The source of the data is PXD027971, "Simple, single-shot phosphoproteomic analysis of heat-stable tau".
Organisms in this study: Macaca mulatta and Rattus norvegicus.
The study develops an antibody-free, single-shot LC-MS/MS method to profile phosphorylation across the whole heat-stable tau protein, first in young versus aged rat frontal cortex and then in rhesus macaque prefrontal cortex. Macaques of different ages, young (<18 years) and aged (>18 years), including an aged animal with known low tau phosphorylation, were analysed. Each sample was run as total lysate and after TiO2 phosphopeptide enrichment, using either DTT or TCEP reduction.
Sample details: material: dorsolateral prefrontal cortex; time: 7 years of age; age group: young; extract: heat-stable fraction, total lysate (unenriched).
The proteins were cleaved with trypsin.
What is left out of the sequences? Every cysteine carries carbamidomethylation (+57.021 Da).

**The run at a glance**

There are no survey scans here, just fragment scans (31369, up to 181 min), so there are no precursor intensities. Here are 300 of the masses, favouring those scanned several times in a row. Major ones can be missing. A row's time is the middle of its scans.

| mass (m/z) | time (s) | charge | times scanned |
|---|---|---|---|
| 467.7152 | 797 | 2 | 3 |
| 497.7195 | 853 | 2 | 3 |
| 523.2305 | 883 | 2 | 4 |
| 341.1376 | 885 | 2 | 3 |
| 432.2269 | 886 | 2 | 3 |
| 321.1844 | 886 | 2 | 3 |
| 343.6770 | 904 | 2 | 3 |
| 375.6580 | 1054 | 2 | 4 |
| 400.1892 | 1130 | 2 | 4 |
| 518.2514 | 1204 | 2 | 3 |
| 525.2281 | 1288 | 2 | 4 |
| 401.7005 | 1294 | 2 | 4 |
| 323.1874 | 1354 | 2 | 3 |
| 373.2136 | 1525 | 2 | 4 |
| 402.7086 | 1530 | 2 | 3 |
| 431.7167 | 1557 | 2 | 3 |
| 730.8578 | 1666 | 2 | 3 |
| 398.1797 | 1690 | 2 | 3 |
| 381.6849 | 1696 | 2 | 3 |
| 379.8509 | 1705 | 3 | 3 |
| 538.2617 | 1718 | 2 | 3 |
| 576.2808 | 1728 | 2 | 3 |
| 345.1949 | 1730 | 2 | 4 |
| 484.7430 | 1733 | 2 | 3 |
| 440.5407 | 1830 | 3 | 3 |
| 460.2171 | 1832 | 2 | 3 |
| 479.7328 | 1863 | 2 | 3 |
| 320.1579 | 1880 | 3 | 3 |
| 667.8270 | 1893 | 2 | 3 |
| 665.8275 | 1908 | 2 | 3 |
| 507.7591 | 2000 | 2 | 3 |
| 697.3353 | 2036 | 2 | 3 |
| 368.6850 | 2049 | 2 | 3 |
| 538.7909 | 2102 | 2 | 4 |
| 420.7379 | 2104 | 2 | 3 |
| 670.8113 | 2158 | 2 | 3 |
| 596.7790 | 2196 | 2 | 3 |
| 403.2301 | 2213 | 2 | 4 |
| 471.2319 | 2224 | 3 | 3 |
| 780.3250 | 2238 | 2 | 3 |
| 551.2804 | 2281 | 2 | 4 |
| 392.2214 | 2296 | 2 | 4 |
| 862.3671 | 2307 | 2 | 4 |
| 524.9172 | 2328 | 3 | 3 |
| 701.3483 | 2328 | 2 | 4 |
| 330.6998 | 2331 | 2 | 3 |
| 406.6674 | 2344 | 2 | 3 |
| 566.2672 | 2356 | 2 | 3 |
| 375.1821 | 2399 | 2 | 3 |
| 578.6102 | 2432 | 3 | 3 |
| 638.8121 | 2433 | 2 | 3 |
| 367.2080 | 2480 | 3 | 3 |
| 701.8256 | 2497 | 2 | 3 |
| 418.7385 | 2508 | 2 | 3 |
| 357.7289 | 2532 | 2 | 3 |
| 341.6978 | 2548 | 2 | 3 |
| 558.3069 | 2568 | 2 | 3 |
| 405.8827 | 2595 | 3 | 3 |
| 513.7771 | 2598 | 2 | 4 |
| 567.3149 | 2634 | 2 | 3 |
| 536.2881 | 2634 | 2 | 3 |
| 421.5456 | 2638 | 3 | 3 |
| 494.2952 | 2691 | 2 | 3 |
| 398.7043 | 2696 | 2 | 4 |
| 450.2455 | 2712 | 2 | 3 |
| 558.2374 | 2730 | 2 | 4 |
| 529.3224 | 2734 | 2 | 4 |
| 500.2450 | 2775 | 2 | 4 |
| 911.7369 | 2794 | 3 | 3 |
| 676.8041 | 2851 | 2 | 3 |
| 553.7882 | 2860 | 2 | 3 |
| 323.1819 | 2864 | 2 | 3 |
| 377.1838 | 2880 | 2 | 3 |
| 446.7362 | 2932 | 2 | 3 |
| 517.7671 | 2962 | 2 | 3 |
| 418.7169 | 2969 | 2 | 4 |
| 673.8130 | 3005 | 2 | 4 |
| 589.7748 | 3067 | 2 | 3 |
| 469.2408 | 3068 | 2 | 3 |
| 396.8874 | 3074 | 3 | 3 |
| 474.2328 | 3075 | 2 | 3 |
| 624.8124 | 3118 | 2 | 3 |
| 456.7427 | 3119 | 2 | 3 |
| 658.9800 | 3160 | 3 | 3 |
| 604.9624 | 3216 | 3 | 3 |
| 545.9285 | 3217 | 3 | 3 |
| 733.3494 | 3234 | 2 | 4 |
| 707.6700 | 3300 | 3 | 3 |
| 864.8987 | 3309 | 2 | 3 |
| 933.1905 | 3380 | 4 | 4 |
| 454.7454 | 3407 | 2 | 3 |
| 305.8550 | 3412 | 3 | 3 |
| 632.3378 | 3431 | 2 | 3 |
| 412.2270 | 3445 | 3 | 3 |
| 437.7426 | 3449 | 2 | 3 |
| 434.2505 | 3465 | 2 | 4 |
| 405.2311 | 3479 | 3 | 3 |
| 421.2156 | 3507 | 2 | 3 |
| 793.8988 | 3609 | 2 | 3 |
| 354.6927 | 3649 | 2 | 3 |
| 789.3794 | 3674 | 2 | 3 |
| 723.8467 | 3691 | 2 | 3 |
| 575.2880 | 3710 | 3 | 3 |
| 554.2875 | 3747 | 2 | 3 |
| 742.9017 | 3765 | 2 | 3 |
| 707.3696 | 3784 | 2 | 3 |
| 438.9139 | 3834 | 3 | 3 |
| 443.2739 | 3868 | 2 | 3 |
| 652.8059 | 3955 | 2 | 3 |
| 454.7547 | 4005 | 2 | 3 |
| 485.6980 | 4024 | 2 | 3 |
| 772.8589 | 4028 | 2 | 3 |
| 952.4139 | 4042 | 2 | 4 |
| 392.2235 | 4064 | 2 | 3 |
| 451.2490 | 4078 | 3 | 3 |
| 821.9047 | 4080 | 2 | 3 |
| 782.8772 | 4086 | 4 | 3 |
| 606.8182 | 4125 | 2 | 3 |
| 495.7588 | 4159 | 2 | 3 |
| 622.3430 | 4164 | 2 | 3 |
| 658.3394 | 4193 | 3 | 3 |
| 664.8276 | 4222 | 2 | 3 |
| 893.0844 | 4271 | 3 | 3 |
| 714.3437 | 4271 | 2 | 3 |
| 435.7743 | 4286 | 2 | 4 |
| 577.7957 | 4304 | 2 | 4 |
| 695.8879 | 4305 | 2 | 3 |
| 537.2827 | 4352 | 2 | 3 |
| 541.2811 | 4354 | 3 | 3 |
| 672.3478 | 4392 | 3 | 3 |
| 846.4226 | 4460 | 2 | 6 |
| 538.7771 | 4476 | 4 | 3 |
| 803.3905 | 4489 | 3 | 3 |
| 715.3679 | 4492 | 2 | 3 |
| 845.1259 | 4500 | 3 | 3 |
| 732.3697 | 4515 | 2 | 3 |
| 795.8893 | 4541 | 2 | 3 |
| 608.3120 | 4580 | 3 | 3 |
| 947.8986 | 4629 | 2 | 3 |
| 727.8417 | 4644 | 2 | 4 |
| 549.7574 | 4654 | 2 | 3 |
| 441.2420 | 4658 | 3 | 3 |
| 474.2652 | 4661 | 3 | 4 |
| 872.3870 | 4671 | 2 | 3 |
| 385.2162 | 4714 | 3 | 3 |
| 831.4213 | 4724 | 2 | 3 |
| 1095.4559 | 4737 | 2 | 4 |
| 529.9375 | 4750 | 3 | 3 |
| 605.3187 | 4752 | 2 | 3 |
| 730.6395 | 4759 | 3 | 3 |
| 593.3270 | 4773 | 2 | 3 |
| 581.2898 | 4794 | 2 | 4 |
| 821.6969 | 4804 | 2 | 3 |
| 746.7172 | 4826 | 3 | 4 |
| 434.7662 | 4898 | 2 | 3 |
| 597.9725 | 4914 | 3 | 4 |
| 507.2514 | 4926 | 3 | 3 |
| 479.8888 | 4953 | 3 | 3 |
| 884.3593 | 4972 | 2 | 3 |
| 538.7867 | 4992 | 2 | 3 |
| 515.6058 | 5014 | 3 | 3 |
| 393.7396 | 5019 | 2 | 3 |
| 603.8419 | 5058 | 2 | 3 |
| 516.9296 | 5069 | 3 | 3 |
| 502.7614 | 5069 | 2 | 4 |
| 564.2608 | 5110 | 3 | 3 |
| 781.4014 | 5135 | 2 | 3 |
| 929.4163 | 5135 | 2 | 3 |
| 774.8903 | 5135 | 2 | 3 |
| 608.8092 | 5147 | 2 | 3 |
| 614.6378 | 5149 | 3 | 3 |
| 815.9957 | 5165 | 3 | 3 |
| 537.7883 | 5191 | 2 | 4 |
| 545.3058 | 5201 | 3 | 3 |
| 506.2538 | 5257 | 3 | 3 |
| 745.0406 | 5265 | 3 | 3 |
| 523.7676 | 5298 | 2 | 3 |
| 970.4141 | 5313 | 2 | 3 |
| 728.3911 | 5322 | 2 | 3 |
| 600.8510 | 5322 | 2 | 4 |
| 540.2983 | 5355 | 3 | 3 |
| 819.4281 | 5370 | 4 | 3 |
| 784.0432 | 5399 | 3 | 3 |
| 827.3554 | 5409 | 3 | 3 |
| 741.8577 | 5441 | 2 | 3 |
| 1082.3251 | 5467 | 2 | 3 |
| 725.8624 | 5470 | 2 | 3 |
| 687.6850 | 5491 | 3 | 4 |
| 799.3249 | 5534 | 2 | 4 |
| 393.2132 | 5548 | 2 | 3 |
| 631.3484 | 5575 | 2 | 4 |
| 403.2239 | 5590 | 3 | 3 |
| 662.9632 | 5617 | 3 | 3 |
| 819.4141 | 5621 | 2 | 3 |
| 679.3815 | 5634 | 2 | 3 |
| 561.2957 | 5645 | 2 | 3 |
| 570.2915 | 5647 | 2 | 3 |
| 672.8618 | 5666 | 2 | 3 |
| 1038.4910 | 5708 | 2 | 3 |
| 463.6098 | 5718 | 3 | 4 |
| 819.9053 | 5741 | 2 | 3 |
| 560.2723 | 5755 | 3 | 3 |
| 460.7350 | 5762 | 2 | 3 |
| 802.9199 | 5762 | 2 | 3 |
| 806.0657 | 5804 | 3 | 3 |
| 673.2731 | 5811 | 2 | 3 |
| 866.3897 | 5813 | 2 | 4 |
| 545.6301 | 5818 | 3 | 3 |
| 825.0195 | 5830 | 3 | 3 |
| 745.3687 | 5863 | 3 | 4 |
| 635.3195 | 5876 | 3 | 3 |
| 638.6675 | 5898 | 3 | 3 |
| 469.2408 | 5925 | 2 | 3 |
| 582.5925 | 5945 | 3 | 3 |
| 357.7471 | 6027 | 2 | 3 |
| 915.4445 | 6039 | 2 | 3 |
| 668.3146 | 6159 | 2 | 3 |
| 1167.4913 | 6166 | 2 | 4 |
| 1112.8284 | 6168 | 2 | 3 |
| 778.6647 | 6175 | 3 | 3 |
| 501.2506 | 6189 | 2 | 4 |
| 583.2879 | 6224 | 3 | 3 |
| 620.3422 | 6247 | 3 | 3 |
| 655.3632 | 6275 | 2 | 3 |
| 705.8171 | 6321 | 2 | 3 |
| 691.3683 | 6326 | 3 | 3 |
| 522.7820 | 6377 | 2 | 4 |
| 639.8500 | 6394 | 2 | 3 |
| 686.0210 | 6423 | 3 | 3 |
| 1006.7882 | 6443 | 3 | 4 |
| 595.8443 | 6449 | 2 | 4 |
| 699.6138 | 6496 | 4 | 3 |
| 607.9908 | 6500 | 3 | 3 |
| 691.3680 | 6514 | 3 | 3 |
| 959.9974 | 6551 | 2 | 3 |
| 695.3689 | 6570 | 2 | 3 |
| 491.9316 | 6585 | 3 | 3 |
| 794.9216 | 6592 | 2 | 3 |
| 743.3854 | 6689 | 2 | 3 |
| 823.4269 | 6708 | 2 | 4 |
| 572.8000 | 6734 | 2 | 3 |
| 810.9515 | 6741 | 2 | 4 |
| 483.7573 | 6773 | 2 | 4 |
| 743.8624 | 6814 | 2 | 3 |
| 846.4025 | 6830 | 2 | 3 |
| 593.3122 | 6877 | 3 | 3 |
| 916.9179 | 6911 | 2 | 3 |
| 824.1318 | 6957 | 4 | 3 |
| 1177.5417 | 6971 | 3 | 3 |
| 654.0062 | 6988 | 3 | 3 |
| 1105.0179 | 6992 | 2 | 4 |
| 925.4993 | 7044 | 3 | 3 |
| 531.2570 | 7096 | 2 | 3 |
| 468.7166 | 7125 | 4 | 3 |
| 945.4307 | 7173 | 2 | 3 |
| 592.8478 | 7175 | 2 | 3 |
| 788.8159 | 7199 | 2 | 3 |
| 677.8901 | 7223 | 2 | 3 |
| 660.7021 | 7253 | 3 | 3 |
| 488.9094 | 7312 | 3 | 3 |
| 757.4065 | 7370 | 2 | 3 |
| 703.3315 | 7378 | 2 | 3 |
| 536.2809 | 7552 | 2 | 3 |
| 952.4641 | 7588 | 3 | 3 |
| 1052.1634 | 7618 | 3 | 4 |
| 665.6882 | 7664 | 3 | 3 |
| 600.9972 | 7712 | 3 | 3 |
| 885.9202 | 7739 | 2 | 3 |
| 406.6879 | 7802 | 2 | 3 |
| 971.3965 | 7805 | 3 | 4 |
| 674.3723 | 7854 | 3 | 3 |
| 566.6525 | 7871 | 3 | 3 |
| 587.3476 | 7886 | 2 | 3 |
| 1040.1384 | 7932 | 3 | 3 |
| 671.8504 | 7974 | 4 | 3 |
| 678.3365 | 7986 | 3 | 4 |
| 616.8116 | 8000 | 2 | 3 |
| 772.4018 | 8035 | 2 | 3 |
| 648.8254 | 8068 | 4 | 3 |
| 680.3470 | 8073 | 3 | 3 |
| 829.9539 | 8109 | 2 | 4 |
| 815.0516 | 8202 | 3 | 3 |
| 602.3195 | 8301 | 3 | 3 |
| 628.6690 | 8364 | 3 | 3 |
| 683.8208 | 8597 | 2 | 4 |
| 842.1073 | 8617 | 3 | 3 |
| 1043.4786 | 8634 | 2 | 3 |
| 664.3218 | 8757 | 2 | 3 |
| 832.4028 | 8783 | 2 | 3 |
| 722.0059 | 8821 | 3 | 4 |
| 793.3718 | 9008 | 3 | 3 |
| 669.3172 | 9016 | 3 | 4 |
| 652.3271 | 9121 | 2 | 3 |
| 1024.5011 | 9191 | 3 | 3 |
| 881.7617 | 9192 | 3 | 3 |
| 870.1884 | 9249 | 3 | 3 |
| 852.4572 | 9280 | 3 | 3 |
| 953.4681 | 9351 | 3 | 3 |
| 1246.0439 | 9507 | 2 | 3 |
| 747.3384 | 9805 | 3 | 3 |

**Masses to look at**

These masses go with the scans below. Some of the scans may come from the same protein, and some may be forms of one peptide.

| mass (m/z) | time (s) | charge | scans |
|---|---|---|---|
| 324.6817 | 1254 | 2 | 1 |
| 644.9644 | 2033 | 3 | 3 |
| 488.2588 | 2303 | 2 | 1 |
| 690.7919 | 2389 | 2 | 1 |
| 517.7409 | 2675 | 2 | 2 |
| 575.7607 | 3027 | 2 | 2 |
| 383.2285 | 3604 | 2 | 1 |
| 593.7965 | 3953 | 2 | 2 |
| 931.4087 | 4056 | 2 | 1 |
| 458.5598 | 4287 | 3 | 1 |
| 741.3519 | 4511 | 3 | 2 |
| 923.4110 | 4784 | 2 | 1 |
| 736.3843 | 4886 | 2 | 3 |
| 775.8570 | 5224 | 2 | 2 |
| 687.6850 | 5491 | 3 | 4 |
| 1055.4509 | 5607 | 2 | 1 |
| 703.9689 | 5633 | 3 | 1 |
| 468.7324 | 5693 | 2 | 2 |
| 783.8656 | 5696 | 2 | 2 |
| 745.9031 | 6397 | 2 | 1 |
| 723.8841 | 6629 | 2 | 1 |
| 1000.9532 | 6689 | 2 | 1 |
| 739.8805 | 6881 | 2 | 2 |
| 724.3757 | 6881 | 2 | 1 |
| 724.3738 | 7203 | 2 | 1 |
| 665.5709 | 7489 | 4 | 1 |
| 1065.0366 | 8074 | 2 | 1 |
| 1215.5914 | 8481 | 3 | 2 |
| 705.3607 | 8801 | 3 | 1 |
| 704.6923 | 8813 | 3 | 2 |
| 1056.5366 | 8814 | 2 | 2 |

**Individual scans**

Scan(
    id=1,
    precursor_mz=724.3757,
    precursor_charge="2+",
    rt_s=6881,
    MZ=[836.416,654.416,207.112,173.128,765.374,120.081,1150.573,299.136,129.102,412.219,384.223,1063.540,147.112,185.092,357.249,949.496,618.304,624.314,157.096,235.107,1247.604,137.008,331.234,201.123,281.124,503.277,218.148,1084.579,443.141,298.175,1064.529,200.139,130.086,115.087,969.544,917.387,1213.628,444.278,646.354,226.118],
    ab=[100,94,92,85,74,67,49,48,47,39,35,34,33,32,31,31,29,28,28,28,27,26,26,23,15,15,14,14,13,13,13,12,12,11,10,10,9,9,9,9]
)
Matches:
  SLPSNLAFN[+0.9840]GDLAK - 99%
From: 182 kDa tankyrase-1-binding protein (EGK_06231, G7NDB3)
Peaks accounted for:
- 836.416: y8
- 173.128: a2
- 765.374: y7
- 120.081: imm. F
- 1150.573: y11
- 299.136: PSN internal
- 129.102: y1-H2O
- 412.219: LPSN internal
- 1063.540: y10
- 147.112: y1
- 185.092: PS internal
- 949.496: y9
- 618.304: y6
- 624.314: y12++
- 157.096: PS-CO internal
- 1247.604: y12
- 331.234: y3
- 201.123: b2
- 281.124: PSN-H2O internal
- 503.277: y5
- 218.148: y2
- 298.175: b3
- 200.139: y2-H2O
- 130.086: y1-NH3

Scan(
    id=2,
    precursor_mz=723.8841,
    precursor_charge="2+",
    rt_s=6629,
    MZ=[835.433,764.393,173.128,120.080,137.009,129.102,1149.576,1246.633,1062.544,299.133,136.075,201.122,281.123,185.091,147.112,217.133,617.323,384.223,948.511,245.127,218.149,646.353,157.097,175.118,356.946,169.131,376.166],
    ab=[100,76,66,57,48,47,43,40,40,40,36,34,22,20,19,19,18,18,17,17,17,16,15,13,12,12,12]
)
Against scan 1, the neutral mass is about 0.98 Da lighter. Shared peaks include that scan's b2, y1 and y2. Shifted by that mass: that scan's y6 to 617.323, y7 to 764.393, y8 to 835.433, y9 to 948.511, y10 to 1062.544.
Matches:
  SLPSNLAFNGDLAK - 99%
From: 182 kDa tankyrase-1-binding protein (EGK_06231, G7NDB3)
Peaks accounted for:
- 835.433: y8
- 764.393: y7
- 173.128: a2
- 120.080: imm. F
- 129.102: y1-H2O
- 1149.576: y11
- 1246.633: y12
- 1062.544: y10
- 299.133: PSN internal
- 201.122: b2
- 281.123: PSN-H2O internal
- 185.091: PS internal
- 147.112: y1
- 617.323: y6
- 948.511: y9
- 218.149: y2
- 157.097: PS-CO internal

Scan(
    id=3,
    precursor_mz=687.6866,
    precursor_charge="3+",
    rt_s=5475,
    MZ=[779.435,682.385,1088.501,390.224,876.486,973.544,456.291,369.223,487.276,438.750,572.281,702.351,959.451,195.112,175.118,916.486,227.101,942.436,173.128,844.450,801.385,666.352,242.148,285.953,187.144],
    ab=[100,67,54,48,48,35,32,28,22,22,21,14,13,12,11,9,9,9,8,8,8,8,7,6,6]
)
Matches:
  YSALHTQSAEPPPPEPARI - 90%
From: CD99 antigen-like protein 2 (CD99L2, F6TXJ6)
Peaks accounted for:
- 779.435: y7
- 682.385: y6
- 1088.501: b10
- 390.224: y7++
- 876.486: y8
- 973.544: y9
- 456.291: y4
- 487.276: y9++
- 438.750: y8++
- 572.281: b5
- 959.451: b9
- 195.112: PP internal
- 227.101: EP internal
- 942.436: b9-NH3
- 801.385: b7

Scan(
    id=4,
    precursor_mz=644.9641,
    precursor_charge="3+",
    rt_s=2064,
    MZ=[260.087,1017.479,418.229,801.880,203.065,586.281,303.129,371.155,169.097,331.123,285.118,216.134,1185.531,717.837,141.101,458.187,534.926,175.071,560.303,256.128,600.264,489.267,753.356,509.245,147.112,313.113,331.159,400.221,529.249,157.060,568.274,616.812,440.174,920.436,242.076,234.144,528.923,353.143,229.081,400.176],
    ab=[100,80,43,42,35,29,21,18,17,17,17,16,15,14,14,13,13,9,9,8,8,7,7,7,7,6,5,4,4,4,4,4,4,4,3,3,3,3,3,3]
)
Matches:
  SDGAPASDSKPGSSEAAPSSK - 99%
From: Brain abundant membrane attached signal protein 1 (BASP1, H9ERL9)
Peaks accounted for:
- 260.087: b3
- 1017.479: y11
- 418.229: y4
- 801.880: y17++
- 203.065: b2
- 586.281: PASDSK internal
- 303.129: a4
- 371.155: PASD internal
- 169.097: AP internal
- 331.123: b4
- 216.134: y2-H2O
- 717.837: y15++
- 141.101: AP-CO internal
- 458.187: PASDS internal
- 175.071: a2
- 560.303: y6
- 256.128: PAS internal
- 489.267: y5
- 753.356: y16++
- 509.245: y11++
- 147.112: y1
- 313.113: b4-H2O
- 331.159: DSK internal
- 400.221: y4-H2O
- 616.812: y13++
- 920.436: y10
- 242.076: b3-H2O
- 234.144: y2

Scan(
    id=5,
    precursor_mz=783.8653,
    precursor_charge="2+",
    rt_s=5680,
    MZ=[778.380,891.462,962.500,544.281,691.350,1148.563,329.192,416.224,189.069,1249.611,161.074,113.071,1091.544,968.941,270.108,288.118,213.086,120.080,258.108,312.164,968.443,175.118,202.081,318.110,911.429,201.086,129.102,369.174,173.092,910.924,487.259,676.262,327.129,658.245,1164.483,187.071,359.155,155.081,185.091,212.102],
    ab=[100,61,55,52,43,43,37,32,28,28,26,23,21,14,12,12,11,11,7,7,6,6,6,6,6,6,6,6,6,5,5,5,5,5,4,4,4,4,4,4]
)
Matches:
  GMETGEALSFGASPGR - 99%
From: 182 kDa tankyrase-1-binding protein (EGK_06231, G7NDB3)
Peaks accounted for:
- 778.380: y8
- 891.462: y9
- 962.500: y10
- 544.281: y6
- 691.350: y7
- 1148.563: y12
- 329.192: y3
- 416.224: y4
- 189.069: b2
- 1249.611: y13
- 161.074: a2
- 1091.544: y11
- 270.108: ETG-H2O internal
- 288.118: ETG internal
- 120.080: imm. F
- 258.108: GEA internal
- 312.164: y3-NH3
- 175.118: y1
- 318.110: b3
- 201.086: EA internal
- 173.092: EA-CO internal
- 487.259: y5
- 676.262: b7
- 658.245: b7-H2O
- 187.071: GE internal
- 359.155: TGEA internal
- 155.081: PG internal
- 185.091: SP internal

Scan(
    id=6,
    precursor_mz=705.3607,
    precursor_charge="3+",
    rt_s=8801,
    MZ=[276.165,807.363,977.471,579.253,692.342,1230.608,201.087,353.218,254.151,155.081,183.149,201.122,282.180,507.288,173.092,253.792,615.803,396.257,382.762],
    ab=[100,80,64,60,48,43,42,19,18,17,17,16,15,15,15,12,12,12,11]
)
Matches:
  AEEPLAAVTPGVGLDLGMDTR as its M+2 isotope - 90%
From: a variant or close relative of Amphiphysin (AMPH, F7GZS4)
Peaks accounted for:
- 276.165: y2
- 807.363: y7
- 977.471: y9
- 579.253: y5
- 692.342: y6
- 1230.608: y12
- 201.087: b2
- 353.218: PLAA internal
- 254.151: PGV internal
- 155.081: PG internal
- 201.122: VT internal
- 282.180: PLA internal
- 173.092: a2
- 615.803: y12++

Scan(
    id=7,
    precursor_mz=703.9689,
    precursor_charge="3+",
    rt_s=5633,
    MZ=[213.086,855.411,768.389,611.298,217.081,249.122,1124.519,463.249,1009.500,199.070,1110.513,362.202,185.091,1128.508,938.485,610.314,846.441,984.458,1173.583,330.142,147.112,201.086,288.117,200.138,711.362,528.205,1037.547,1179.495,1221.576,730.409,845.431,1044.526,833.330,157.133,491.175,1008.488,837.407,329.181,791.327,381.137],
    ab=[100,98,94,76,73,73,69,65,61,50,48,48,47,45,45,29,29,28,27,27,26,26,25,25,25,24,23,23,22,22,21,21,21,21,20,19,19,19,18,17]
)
Matches:
  EFASEAESMGSESGTFTNTK - 90%
From: Fibrinogen alpha chain (FGA, F6UZ60)
Peaks accounted for:
- 855.411: y8
- 768.389: y7
- 217.081: SE internal
- 249.122: a2
- 463.249: y4
- 199.070: SE-H2O internal
- 362.202: y3
- 1128.508: y11
- 610.314: y5
- 984.458: y9
- 330.142: b3-H2O
- 147.112: y1
- 201.086: EA internal
- 288.117: ASE internal
- 711.362: y6
- 833.330: b8-H2O
- 837.407: y8-H2O

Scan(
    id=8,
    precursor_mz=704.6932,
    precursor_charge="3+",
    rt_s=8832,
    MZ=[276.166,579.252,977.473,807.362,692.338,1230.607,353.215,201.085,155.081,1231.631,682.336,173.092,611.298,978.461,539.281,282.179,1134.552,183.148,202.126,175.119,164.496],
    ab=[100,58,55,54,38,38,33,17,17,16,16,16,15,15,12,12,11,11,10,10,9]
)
Matches:
  AEEPLAAVTPGVGLDLGMDTR - 99%
From: a variant or close relative of Amphiphysin (AMPH, F7GZS4)
Peaks accounted for:
- 276.166: y2
- 579.252: y5
- 977.473: y9
- 807.362: y7
- 692.338: y6
- 1230.607: y12
- 353.215: PLAA internal
- 201.085: b2
- 155.081: PG internal
- 682.336: b7
- 173.092: a2
- 611.298: b6
- 539.281: PGVGLD internal
- 282.179: PLA internal
- 175.119: y1

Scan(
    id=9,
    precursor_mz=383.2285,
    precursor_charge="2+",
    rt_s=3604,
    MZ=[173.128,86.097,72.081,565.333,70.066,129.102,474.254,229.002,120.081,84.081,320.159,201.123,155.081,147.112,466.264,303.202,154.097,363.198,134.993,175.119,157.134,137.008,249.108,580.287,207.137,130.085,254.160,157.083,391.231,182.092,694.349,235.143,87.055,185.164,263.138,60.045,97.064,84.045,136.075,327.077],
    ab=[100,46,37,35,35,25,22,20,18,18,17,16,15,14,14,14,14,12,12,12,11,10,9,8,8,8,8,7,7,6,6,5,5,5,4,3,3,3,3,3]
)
Matches:
  SIVYGVK - 98%
From: a variant or close relative of Shiftless antiviral inhibitor of ribosomal frameshifting (SHFL, A0A5F8AHH5)
Peaks accounted for:
- 173.128: a2
- 86.097: imm. L/I
- 72.081: imm. V
- 565.333: y5
- 129.102: y1-H2O
- 84.081: imm. K-NH3
- 320.159: VYG internal
- 201.123: b2
- 147.112: y1
- 466.264: y4
- 303.202: y3
- 130.085: y1-NH3
- 235.143: VY-CO internal
- 263.138: VY internal
- 60.045: a1
- 136.075: imm. Y

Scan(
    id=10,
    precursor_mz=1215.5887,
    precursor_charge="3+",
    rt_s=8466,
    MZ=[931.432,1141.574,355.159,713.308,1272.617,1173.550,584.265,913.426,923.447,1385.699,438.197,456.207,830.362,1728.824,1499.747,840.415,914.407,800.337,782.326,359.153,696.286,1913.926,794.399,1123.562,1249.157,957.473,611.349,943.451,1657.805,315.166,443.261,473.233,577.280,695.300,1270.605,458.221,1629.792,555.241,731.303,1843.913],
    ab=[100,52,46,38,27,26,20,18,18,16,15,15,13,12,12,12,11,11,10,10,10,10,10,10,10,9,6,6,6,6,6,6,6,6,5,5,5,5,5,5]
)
Matches:
  VGGTKPAGGDFGEVLNSAANASATTTEPLPEQTQESL - 90%
From: Tumor protein D52 (TPD52, A0A5F7ZU92)
Peaks accounted for:
- 931.432: y8
- 1141.574: y10
- 355.159: PEQ internal
- 713.308: PEQTQE internal
- 1272.617: b14
- 1173.550: b13
- 584.265: PEQTQ internal
- 913.426: y8-H2O
- 1385.699: b15
- 456.207: PEQT internal
- 1728.824: b19
- 1499.747: b16
- 840.415: b10
- 914.407: y8-NH3
- 359.153: EQT internal
- 1913.926: b21
- 1123.562: y10-H2O
- 957.473: b21++
- 611.349: b7
- 1657.805: b18
- 315.166: b4
- 443.261: b5
- 577.280: y5
- 1270.605: y11
- 458.221: y4-H2O

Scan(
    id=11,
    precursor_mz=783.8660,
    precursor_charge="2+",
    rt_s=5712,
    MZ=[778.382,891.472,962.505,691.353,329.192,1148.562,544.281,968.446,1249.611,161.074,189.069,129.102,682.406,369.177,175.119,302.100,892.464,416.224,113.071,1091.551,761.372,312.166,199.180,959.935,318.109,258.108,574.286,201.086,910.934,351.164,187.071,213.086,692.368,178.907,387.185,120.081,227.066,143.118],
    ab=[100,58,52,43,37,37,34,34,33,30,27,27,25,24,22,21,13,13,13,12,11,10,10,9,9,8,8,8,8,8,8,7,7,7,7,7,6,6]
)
The same precursor as scan 5. Shared peaks include scan 5's y6, y7, y8, y9, y10, y11, y12 and y13.
Matches:
  GMETGEALSFGASPGR - 99%
From: 182 kDa tankyrase-1-binding protein (EGK_06231, G7NDB3)
Peaks accounted for:
- 778.382: y8
- 891.472: y9
- 962.505: y10
- 691.353: y7
- 329.192: y3
- 1148.562: y12
- 544.281: y6
- 1249.611: y13
- 161.074: a2
- 189.069: b2
- 175.119: y1
- 416.224: y4
- 1091.551: y11
- 312.166: y3-NH3
- 318.109: b3
- 258.108: GEA internal
- 201.086: EA internal
- 187.071: GE internal
- 120.081: imm. F

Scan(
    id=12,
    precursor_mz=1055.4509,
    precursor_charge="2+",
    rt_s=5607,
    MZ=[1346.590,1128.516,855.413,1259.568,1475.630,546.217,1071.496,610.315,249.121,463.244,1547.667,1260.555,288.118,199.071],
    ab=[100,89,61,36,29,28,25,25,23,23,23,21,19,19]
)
The same neutral mass as scan 7, in a different charge state and at about the same time. Shared peaks include scan 7's y4, y5, y8 and y11.
Matches:
  EFASEAESMGSESGTFTNTK - 90%
From: Fibrinogen alpha chain (FGA, F6UZ60)
Peaks accounted for:
- 1346.590: y13
- 1128.516: y11
- 855.413: y8
- 1259.568: y12
- 1475.630: y14
- 546.217: b5-H2O
- 1071.496: y10
- 610.315: y5
- 249.121: a2
- 463.244: y4
- 288.118: ASE internal

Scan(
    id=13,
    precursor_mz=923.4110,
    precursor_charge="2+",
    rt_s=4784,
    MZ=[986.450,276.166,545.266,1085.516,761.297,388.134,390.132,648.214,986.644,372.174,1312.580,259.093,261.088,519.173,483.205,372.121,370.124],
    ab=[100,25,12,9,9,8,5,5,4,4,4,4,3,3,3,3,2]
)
Matches:
  EMEEELVPAGSEPGDTR - 99%
From: 182 kDa tankyrase-1-binding protein (EGK_06231, G7NDB3)
Peaks accounted for:
- 986.450: y10
- 276.166: y2
- 545.266: y5
- 1085.516: y11
- 761.297: b6
- 388.134: EEE internal
- 390.132: b3
- 648.214: b5
- 372.174: EEL internal
- 259.093: EE internal
- 261.088: b2
- 519.173: b4
- 372.121: b3-H2O
- 370.124: EEE-H2O internal

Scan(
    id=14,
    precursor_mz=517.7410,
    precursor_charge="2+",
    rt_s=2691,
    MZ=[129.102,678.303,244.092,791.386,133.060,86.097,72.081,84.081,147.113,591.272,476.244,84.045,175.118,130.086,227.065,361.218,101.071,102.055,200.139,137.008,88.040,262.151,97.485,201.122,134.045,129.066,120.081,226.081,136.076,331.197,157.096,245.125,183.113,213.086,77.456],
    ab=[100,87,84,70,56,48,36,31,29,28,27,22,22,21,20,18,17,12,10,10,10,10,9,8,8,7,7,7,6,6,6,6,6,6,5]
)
Matches:
  DQLSDDVSR - 99%
From: a variant or close relative of Secretogranin-2 (SCG2, F6ZTY9)
Peaks accounted for:
- 678.303: y6
- 244.092: b2
- 791.386: y7
- 86.097: imm. L/I
- 72.081: imm. V
- 591.272: y5
- 476.244: y4
- 84.045: imm. Q-NH3
- 175.118: y1
- 227.065: b2-NH3
- 361.218: y3
- 101.071: imm. Q
- 88.040: a1
- 262.151: y2
- 201.122: LS internal
- 226.081: b2-H2O
- 245.125: y2-NH3
- 183.113: LS-H2O internal

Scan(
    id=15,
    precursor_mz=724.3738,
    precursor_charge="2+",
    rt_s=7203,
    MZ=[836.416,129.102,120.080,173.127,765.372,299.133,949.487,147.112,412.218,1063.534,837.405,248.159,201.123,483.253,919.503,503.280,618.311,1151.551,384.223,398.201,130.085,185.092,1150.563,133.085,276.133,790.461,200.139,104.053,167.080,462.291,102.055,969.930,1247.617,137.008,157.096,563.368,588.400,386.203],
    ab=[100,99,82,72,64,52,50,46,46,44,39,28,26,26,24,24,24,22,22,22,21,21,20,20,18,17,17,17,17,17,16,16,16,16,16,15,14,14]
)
The same precursor as scan 1, but 5 min later. The peaks in common include scan 1's y5, y6, y7, y8, y9, y10, y11 and y12.
Matches:
  SLPSNLAFN[+0.9840]GDLAK - 99%
From: 182 kDa tankyrase-1-binding protein (EGK_06231, G7NDB3)
Peaks accounted for:
- 836.416: y8
- 129.102: y1-H2O
- 120.080: imm. F
- 173.127: a2
- 765.372: y7
- 299.133: PSN internal
- 949.487: y9
- 147.112: y1
- 412.218: LPSN internal
- 1063.534: y10
- 201.123: b2
- 483.253: PSNLA internal
- 503.280: y5
- 618.311: y6
- 130.085: y1-NH3
- 185.092: PS internal
- 1150.563: y11
- 200.139: y2-H2O
- 167.080: PS-H2O internal
- 1247.617: y12
- 157.096: PS-CO internal
- 386.203: SNLA internal

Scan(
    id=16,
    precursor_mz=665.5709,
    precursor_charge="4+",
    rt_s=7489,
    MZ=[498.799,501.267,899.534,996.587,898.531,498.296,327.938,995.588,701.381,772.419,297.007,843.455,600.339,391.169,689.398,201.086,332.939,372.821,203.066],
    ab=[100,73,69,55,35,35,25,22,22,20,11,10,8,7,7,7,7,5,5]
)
Matches:
  IGTETEGAESAQAEAEELAATVPQEK - 60%
  another sequence or form - 40%
From: Amphiphysin (AMPH, F7GZS4), if the peptide is right
Peaks accounted for:
- 501.267: y4
- 701.381: y6
- 772.419: y7
- 843.455: y8
- 600.339: y5

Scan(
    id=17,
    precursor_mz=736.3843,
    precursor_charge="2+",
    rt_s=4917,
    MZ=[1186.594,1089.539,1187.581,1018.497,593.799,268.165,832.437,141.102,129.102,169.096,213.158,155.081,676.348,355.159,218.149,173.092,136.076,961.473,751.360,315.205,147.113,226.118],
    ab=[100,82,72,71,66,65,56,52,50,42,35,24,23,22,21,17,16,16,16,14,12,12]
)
Matches:
  ATLPAGEGVSLEEAK - 99%
From: Amphiphysin (AMPH, F7GZS4)
Peaks accounted for:
- 1186.594: y12
- 1089.539: y11
- 1018.497: y10
- 593.799: y12++
- 268.165: b3-H2O
- 832.437: y8
- 141.102: PA-CO internal
- 129.102: y1-H2O
- 169.096: PA internal
- 155.081: b2-H2O
- 676.348: y6
- 355.159: PAGE internal
- 218.149: y2
- 173.092: b2
- 961.473: y9
- 147.113: y1
- 226.118: PAG internal

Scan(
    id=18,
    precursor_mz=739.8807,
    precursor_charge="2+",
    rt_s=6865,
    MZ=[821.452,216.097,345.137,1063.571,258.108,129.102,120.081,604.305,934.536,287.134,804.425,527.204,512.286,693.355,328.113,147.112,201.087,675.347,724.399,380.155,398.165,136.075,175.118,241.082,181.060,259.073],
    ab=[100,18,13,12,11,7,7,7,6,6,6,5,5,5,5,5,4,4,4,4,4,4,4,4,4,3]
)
Matches:
  EASQELPPGFLYK - 99%
From: Amphiphysin (AMPH, F7GZS4)
Peaks accounted for:
- 821.452: y7
- 216.097: SQ internal
- 345.137: SQE internal
- 1063.571: y9
- 258.108: QE internal
- 129.102: y1-H2O
- 120.081: imm. F
- 934.536: y8
- 287.134: ASQ internal
- 804.425: y7-NH3
- 527.204: b5-H2O
- 512.286: PPGFL internal
- 147.112: y1
- 201.087: b2
- 675.347: y12++
- 724.399: y6
- 398.165: b4-H2O
- 136.075: imm. Y

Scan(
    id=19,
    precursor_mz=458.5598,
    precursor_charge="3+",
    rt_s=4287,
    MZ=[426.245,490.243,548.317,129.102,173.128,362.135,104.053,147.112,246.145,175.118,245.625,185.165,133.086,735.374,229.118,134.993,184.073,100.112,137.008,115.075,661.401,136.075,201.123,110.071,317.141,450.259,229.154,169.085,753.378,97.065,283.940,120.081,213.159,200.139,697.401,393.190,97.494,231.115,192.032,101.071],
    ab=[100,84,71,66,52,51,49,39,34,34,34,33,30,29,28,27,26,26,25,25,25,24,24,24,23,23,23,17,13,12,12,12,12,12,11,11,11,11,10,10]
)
Matches:
  SIQHSISMPAM[+15.9949]R - 90%
From: Tumor protein D52 (TPD52, A0A5F7ZU92)
Peaks accounted for:
- 426.245: y4-CH4SO
- 490.243: y4
- 173.128: a2
- 104.053: imm. M
- 175.118: y1
- 245.625: y4++
- 735.374: b7-H2O
- 201.123: b2
- 110.071: imm. H
- 393.190: y3
- 101.071: imm. Q

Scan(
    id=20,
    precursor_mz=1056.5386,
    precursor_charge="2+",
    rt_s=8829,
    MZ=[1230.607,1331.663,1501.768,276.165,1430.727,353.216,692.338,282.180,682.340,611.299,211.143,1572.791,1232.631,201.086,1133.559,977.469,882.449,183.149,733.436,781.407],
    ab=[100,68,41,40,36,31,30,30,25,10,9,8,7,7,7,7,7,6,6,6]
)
Same neutral mass as scan 8, at another charge and at about the same time. Recurring here: scan 8's b2, b6, b7, y2, y6, y9 and y12.
Matches:
  AEEPLAAVTPGVGLDLGMDTR - 99%
From: a variant or close relative of Amphiphysin (AMPH, F7GZS4)
Peaks accounted for:
- 1230.607: y12
- 1331.663: y13
- 1501.768: y15
- 276.165: y2
- 1430.727: y14
- 353.216: PLAA internal
- 692.338: y6
- 282.180: PLA internal
- 682.340: b7
- 611.299: b6
- 211.143: PL internal
- 1572.791: y16
- 201.086: b2
- 1133.559: y11
- 977.469: y9
- 882.449: b9
- 183.149: PL-CO internal
- 781.407: b8

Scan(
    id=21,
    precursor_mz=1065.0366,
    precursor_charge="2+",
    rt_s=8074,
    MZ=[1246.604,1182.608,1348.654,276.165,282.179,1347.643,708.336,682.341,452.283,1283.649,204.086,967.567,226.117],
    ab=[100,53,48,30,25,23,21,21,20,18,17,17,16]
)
Matches:
  AEEPLAAVTPGVGLDLGM[+15.9949]DTR as its M+1 isotope - 75%
  AEEPLAAVTP[+15.9949]GVGLDLGMDTR as its M+1 isotope - 15%
From: a variant or close relative of Amphiphysin (AMPH, F7GZS4)
Fragments explained for the first candidate:
- 1246.604: y12
- 1182.608: y12-CH4SO
- 1348.654: y13 M+1
- 276.165: y2
- 282.179: PLA internal
- 1347.643: y13
- 708.336: y6
- 682.341: b7
- 452.283: PLAAV internal
- 1283.649: y13-CH4SO

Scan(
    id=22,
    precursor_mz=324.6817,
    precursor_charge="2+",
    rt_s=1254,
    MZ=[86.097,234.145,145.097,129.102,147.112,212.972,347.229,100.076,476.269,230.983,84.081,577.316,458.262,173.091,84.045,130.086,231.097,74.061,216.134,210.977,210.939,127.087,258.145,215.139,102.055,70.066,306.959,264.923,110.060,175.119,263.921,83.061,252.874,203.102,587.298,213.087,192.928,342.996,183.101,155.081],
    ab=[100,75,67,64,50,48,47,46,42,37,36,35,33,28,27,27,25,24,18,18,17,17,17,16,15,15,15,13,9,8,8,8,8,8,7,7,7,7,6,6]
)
Matches: unidentified

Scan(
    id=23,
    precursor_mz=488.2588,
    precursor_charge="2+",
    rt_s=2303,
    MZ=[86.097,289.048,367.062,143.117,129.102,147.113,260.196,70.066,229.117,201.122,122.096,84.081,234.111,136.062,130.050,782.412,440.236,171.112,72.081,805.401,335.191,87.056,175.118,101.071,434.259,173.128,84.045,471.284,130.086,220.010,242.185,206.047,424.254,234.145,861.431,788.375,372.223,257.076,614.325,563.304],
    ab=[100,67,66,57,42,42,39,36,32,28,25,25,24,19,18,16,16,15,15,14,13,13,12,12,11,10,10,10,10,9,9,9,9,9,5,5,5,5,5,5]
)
Matches:
  GLNQEVTSK - 99%
From: Coiled-coil domain containing 32 (CCDC32, A0A1D5QJD9)
Peaks accounted for:
- 86.097: imm. L/I
- 143.117: a2
- 129.102: y1-H2O
- 147.113: y1
- 84.081: imm. K-NH3
- 171.112: b2
- 72.081: imm. V
- 805.401: y7
- 335.191: y3
- 87.056: imm. N
- 101.071: imm. Q
- 434.259: y4
- 84.045: imm. E-H2O
- 130.086: y1-NH3
- 234.145: y2
- 788.375: y7-NH3
- 563.304: y5

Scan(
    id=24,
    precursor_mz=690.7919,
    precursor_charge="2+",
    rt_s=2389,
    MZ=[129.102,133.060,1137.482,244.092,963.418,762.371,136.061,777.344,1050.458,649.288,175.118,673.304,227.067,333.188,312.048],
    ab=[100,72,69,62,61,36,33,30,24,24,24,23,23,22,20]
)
Matches:
  DQSSWQNSDASR - 99%
From: 182 kDa tankyrase-1-binding protein (EGK_06231, G7NDB3)
Peaks accounted for:
- 1137.482: y10
- 244.092: b2
- 963.418: y8
- 777.344: y7
- 1050.458: y9
- 649.288: y6
- 175.118: y1
- 227.067: b2-NH3
- 333.188: y3

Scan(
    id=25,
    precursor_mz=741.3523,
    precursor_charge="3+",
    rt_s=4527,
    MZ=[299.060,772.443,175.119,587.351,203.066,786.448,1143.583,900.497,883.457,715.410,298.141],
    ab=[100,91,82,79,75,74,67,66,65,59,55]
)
Matches:
  DSLGAYASQDANEQGQNLGKR - 90%
From: 182 kDa tankyrase-1-binding protein (EGK_06231, G7NDB3)
Peaks accounted for:
- 772.443: y7
- 175.119: y1
- 203.066: b2
- 1143.583: y10
- 900.497: y8
- 715.410: y6
- 298.141: b3-H2O

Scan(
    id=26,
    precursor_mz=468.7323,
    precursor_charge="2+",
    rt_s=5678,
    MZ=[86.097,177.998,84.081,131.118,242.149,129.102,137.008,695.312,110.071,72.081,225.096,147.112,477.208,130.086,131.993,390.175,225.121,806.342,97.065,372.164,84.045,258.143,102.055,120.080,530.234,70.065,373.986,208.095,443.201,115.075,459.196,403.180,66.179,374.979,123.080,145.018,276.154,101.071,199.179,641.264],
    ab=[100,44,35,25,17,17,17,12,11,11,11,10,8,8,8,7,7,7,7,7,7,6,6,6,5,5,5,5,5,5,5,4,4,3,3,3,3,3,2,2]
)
Matches:
  LQAFSHSF - 45%
  another sequence or form - 55%
From: Tumor protein D52 (TPD52, A0A5F7ZU92), if the peptide is right
Peaks accounted for:
- 86.097: imm. L/I
- 242.149: b2
- 695.312: y6
- 110.071: imm. H
- 225.096: SH internal
- 477.208: y4
- 390.175: y3
- 225.121: b2-NH3
- 806.342: y7-NH3
- 372.164: y3-H2O
- 84.045: imm. Q-NH3
- 120.080: imm. F
- 443.201: AFSH internal
- 459.196: y4-H2O
- 403.180: y7-H2O++
- 101.071: imm. Q

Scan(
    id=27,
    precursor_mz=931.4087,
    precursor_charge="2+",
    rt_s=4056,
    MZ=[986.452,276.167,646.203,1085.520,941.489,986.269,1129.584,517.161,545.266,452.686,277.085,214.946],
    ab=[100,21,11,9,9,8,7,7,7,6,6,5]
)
Against scan 13, this peptide measures about 16.00 Da heavier. Recurring here: scan 13's y2, y5, y10 and y11. Shifted by that mass: that scan's b2 to 277.085.
Matches:
  EM[+15.9949]EEELVPAGSEPGDTR - 90%
From: 182 kDa tankyrase-1-binding protein (EGK_06231, G7NDB3)
Peaks accounted for:
- 986.452: y10
- 276.167: y2
- 646.203: b5-H2O
- 1085.520: y11
- 517.161: b4-H2O
- 545.266: y5
- 277.085: b2

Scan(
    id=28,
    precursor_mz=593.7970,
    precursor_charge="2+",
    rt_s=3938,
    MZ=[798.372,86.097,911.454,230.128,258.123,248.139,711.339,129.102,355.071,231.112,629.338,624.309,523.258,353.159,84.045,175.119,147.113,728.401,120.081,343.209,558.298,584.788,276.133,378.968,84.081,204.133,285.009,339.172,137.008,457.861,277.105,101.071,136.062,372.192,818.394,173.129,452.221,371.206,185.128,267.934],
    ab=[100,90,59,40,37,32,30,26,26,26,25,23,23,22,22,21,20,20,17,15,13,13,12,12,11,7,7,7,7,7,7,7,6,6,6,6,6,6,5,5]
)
Matches:
  QFISSTAYNR - 99%
From: Fibrinogen alpha chain (FGA, F6UZ60)
Peaks accounted for:
- 798.372: y7
- 86.097: imm. L/I
- 911.454: y8
- 258.123: b2-H2O
- 248.139: a2
- 711.339: y6
- 624.309: y5
- 523.258: y4
- 84.045: imm. Q-NH3
- 175.119: y1
- 120.081: imm. F
- 584.788: precursor-H2O++
- 276.133: b2
- 101.071: a1
- 372.192: b3-NH3
- 452.221: y3
- 371.206: b3-H2O

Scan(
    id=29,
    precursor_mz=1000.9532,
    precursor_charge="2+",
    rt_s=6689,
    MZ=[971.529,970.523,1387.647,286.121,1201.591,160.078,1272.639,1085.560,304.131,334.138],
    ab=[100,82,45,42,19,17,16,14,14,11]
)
Matches:
  GGEEEPEATEEPLEAERK as its M+1 isotope - 60%
  another sequence or form - 40%
From: Paralemmin 3 (PALM3, F7FV52), if the peptide is right
Peaks accounted for:
- 971.529: y8
- 1201.591: y10
- 1272.639: y11

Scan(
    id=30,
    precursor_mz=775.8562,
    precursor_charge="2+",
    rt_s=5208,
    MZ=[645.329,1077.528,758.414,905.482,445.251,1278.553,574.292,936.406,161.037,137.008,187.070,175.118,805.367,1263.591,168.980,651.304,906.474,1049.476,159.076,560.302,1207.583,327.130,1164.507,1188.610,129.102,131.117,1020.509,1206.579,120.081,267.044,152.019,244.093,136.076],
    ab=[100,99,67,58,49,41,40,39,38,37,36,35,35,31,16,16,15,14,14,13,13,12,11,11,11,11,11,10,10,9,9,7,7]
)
Matches:
  ADTGEGDFLAEGGGVR - 99%
From: Fibrinogen alpha chain (FGA, F6UZ60)
Peaks accounted for:
- 645.329: y7
- 1077.528: y11
- 758.414: y8
- 905.482: y9
- 445.251: y5
- 574.292: y6
- 187.070: b2
- 175.118: y1
- 1263.591: y13
- 159.076: a2
- 1207.583: y12 M+1
- 327.130: b4-H2O
- 1020.509: y10
- 1206.579: y12
- 120.081: imm. F
- 244.093: GEG internal

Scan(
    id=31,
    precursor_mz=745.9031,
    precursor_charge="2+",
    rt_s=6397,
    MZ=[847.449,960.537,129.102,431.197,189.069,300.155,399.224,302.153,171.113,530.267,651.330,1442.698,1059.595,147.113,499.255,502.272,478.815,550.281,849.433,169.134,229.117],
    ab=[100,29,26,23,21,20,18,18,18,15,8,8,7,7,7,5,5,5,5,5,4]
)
Matches: no confident match

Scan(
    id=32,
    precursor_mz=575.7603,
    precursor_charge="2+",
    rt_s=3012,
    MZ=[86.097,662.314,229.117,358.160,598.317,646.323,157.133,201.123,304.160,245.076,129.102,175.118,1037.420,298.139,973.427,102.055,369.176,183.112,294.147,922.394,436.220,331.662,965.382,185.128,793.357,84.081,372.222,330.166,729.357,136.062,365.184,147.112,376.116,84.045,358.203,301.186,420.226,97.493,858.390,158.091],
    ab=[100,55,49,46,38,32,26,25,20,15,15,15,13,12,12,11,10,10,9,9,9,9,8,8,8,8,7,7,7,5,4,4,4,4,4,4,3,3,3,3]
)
Matches:
  IDEMPEAAM[+15.9949]K - 99%
From: Heparin binding growth factor (HDGF, H9EWD6)
Peaks accounted for:
- 86.097: imm. L/I
- 662.314: y6
- 229.117: b2
- 358.160: b3
- 598.317: y6-CH4SO
- 201.123: a2
- 245.076: DE internal
- 129.102: y1-H2O
- 1037.420: y9
- 298.139: PEA internal
- 973.427: y9-CH4SO
- 102.055: imm. E
- 369.176: PEAA internal
- 294.147: y2
- 922.394: y8
- 436.220: y4
- 331.662: y6++
- 793.357: y7
- 84.081: imm. K-NH3
- 372.222: y4-CH4SO
- 330.166: a3
- 729.357: y7-CH4SO
- 365.184: y3
- 147.112: y1
- 376.116: DEM internal
- 84.045: imm. E-H2O
- 301.186: y3-CH4SO

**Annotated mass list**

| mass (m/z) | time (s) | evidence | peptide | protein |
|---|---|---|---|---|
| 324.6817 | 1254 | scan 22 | unassigned | - |
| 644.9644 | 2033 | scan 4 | SDGAPASDSKPGSSEAAPSSK | BASP1 |
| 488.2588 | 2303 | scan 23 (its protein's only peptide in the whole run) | GLNQEVTSK | CCDC32 (rests on one peptide) |
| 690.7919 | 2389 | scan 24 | DQSSWQNSDASR | 182 kDa tankyrase-1-binding protein (G7NDB3) |
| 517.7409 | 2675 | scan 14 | DQLSDDVSR | a variant or close relative of SCG2 |
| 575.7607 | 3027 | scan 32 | IDEMPEAAM[+15.9949]K | HDGF |
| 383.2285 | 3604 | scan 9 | SIVYGVK | a variant or close relative of SHFL |
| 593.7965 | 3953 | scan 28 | QFISSTAYNR | FGA |
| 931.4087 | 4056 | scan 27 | EM[+15.9949]EEELVPAGSEPGDTR | 182 kDa tankyrase-1-binding protein (G7NDB3) |
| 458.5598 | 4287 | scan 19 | SIQHSISMPAM[+15.9949]R | TPD52 |
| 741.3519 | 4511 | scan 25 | DSLGAYASQDANEQGQNLGKR | 182 kDa tankyrase-1-binding protein (G7NDB3) |
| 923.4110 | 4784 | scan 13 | EMEEELVPAGSEPGDTR | 182 kDa tankyrase-1-binding protein (G7NDB3) |
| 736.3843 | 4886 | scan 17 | ATLPAGEGVSLEEAK | AMPH |
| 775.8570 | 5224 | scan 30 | ADTGEGDFLAEGGGVR | FGA |
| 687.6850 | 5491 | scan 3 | YSALHTQSAEPPPPEPARI | CD99L2 |
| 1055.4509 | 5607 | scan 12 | EFASEAESMGSESGTFTNTK | FGA |
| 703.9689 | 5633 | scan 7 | EFASEAESMGSESGTFTNTK | FGA |
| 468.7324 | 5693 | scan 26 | LQAFSHSF (only a guess) | TPD52, if the peptide is right |
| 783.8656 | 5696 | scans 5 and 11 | GMETGEALSFGASPGR | 182 kDa tankyrase-1-binding protein (G7NDB3) |
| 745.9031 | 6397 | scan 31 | unassigned | - |
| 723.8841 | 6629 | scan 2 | SLPSNLAFNGDLAK | 182 kDa tankyrase-1-binding protein (G7NDB3) |
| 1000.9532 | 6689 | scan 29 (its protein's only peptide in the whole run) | GGEEEPEATEEPLEAERK as its M+1 isotope (uncertain) | PALM3, if the peptide is right (rests on one peptide) |
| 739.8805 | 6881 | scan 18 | EASQELPPGFLYK | AMPH |
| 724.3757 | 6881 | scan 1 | SLPSNLAFN[+0.9840]GDLAK | 182 kDa tankyrase-1-binding protein (G7NDB3) |
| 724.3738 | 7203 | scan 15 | SLPSNLAFN[+0.9840]GDLAK | 182 kDa tankyrase-1-binding protein (G7NDB3) |
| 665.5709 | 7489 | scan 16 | IGTETEGAESAQAEAEELAATVPQEK (uncertain) | AMPH, if the peptide is right |
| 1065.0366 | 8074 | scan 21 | AEEPLAAVTPGVGLDLGM[+15.9949]DTR as its M+1 isotope (site uncertain) | a variant or close relative of AMPH |
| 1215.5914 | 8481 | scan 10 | VGGTKPAGGDFGEVLNSAANASATTTEPLPEQTQESL | TPD52 |
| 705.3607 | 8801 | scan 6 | AEEPLAAVTPGVGLDLGMDTR as its M+2 isotope | a variant or close relative of AMPH |
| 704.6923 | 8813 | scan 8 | AEEPLAAVTPGVGLDLGMDTR | a variant or close relative of AMPH |
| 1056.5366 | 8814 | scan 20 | AEEPLAAVTPGVGLDLGMDTR | a variant or close relative of AMPH |

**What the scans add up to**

- Scans 1, 2, 5, 11, 13, 15, 24, 25 and 27: 5 peptides of 182 kDa tankyrase-1-binding protein (EGK_06231, G7NDB3). These scans cover residues 19-35, 244-257, 894-914, 1046-1057 and 1429-1444 of its 1731 residues.
- Scans 6, 8, 17, 18, 20 and 21: 3 peptides of Amphiphysin (AMPH, F7GZS4) or of its close relatives. Scan 16 may belong here too.
- Scans 7, 12, 28 and 30: 3 peptides of Fibrinogen alpha chain (FGA, F6UZ60). These scans cover residues 47-62, 601-620 and 644-653 of its 928 residues.
- Scans 10 and 19: 2 peptides of Tumor protein D52 (TPD52, A0A5F7ZU92). These scans cover residues 294-305 and 324-360 of its 360 residues. Scan 26 may belong here too.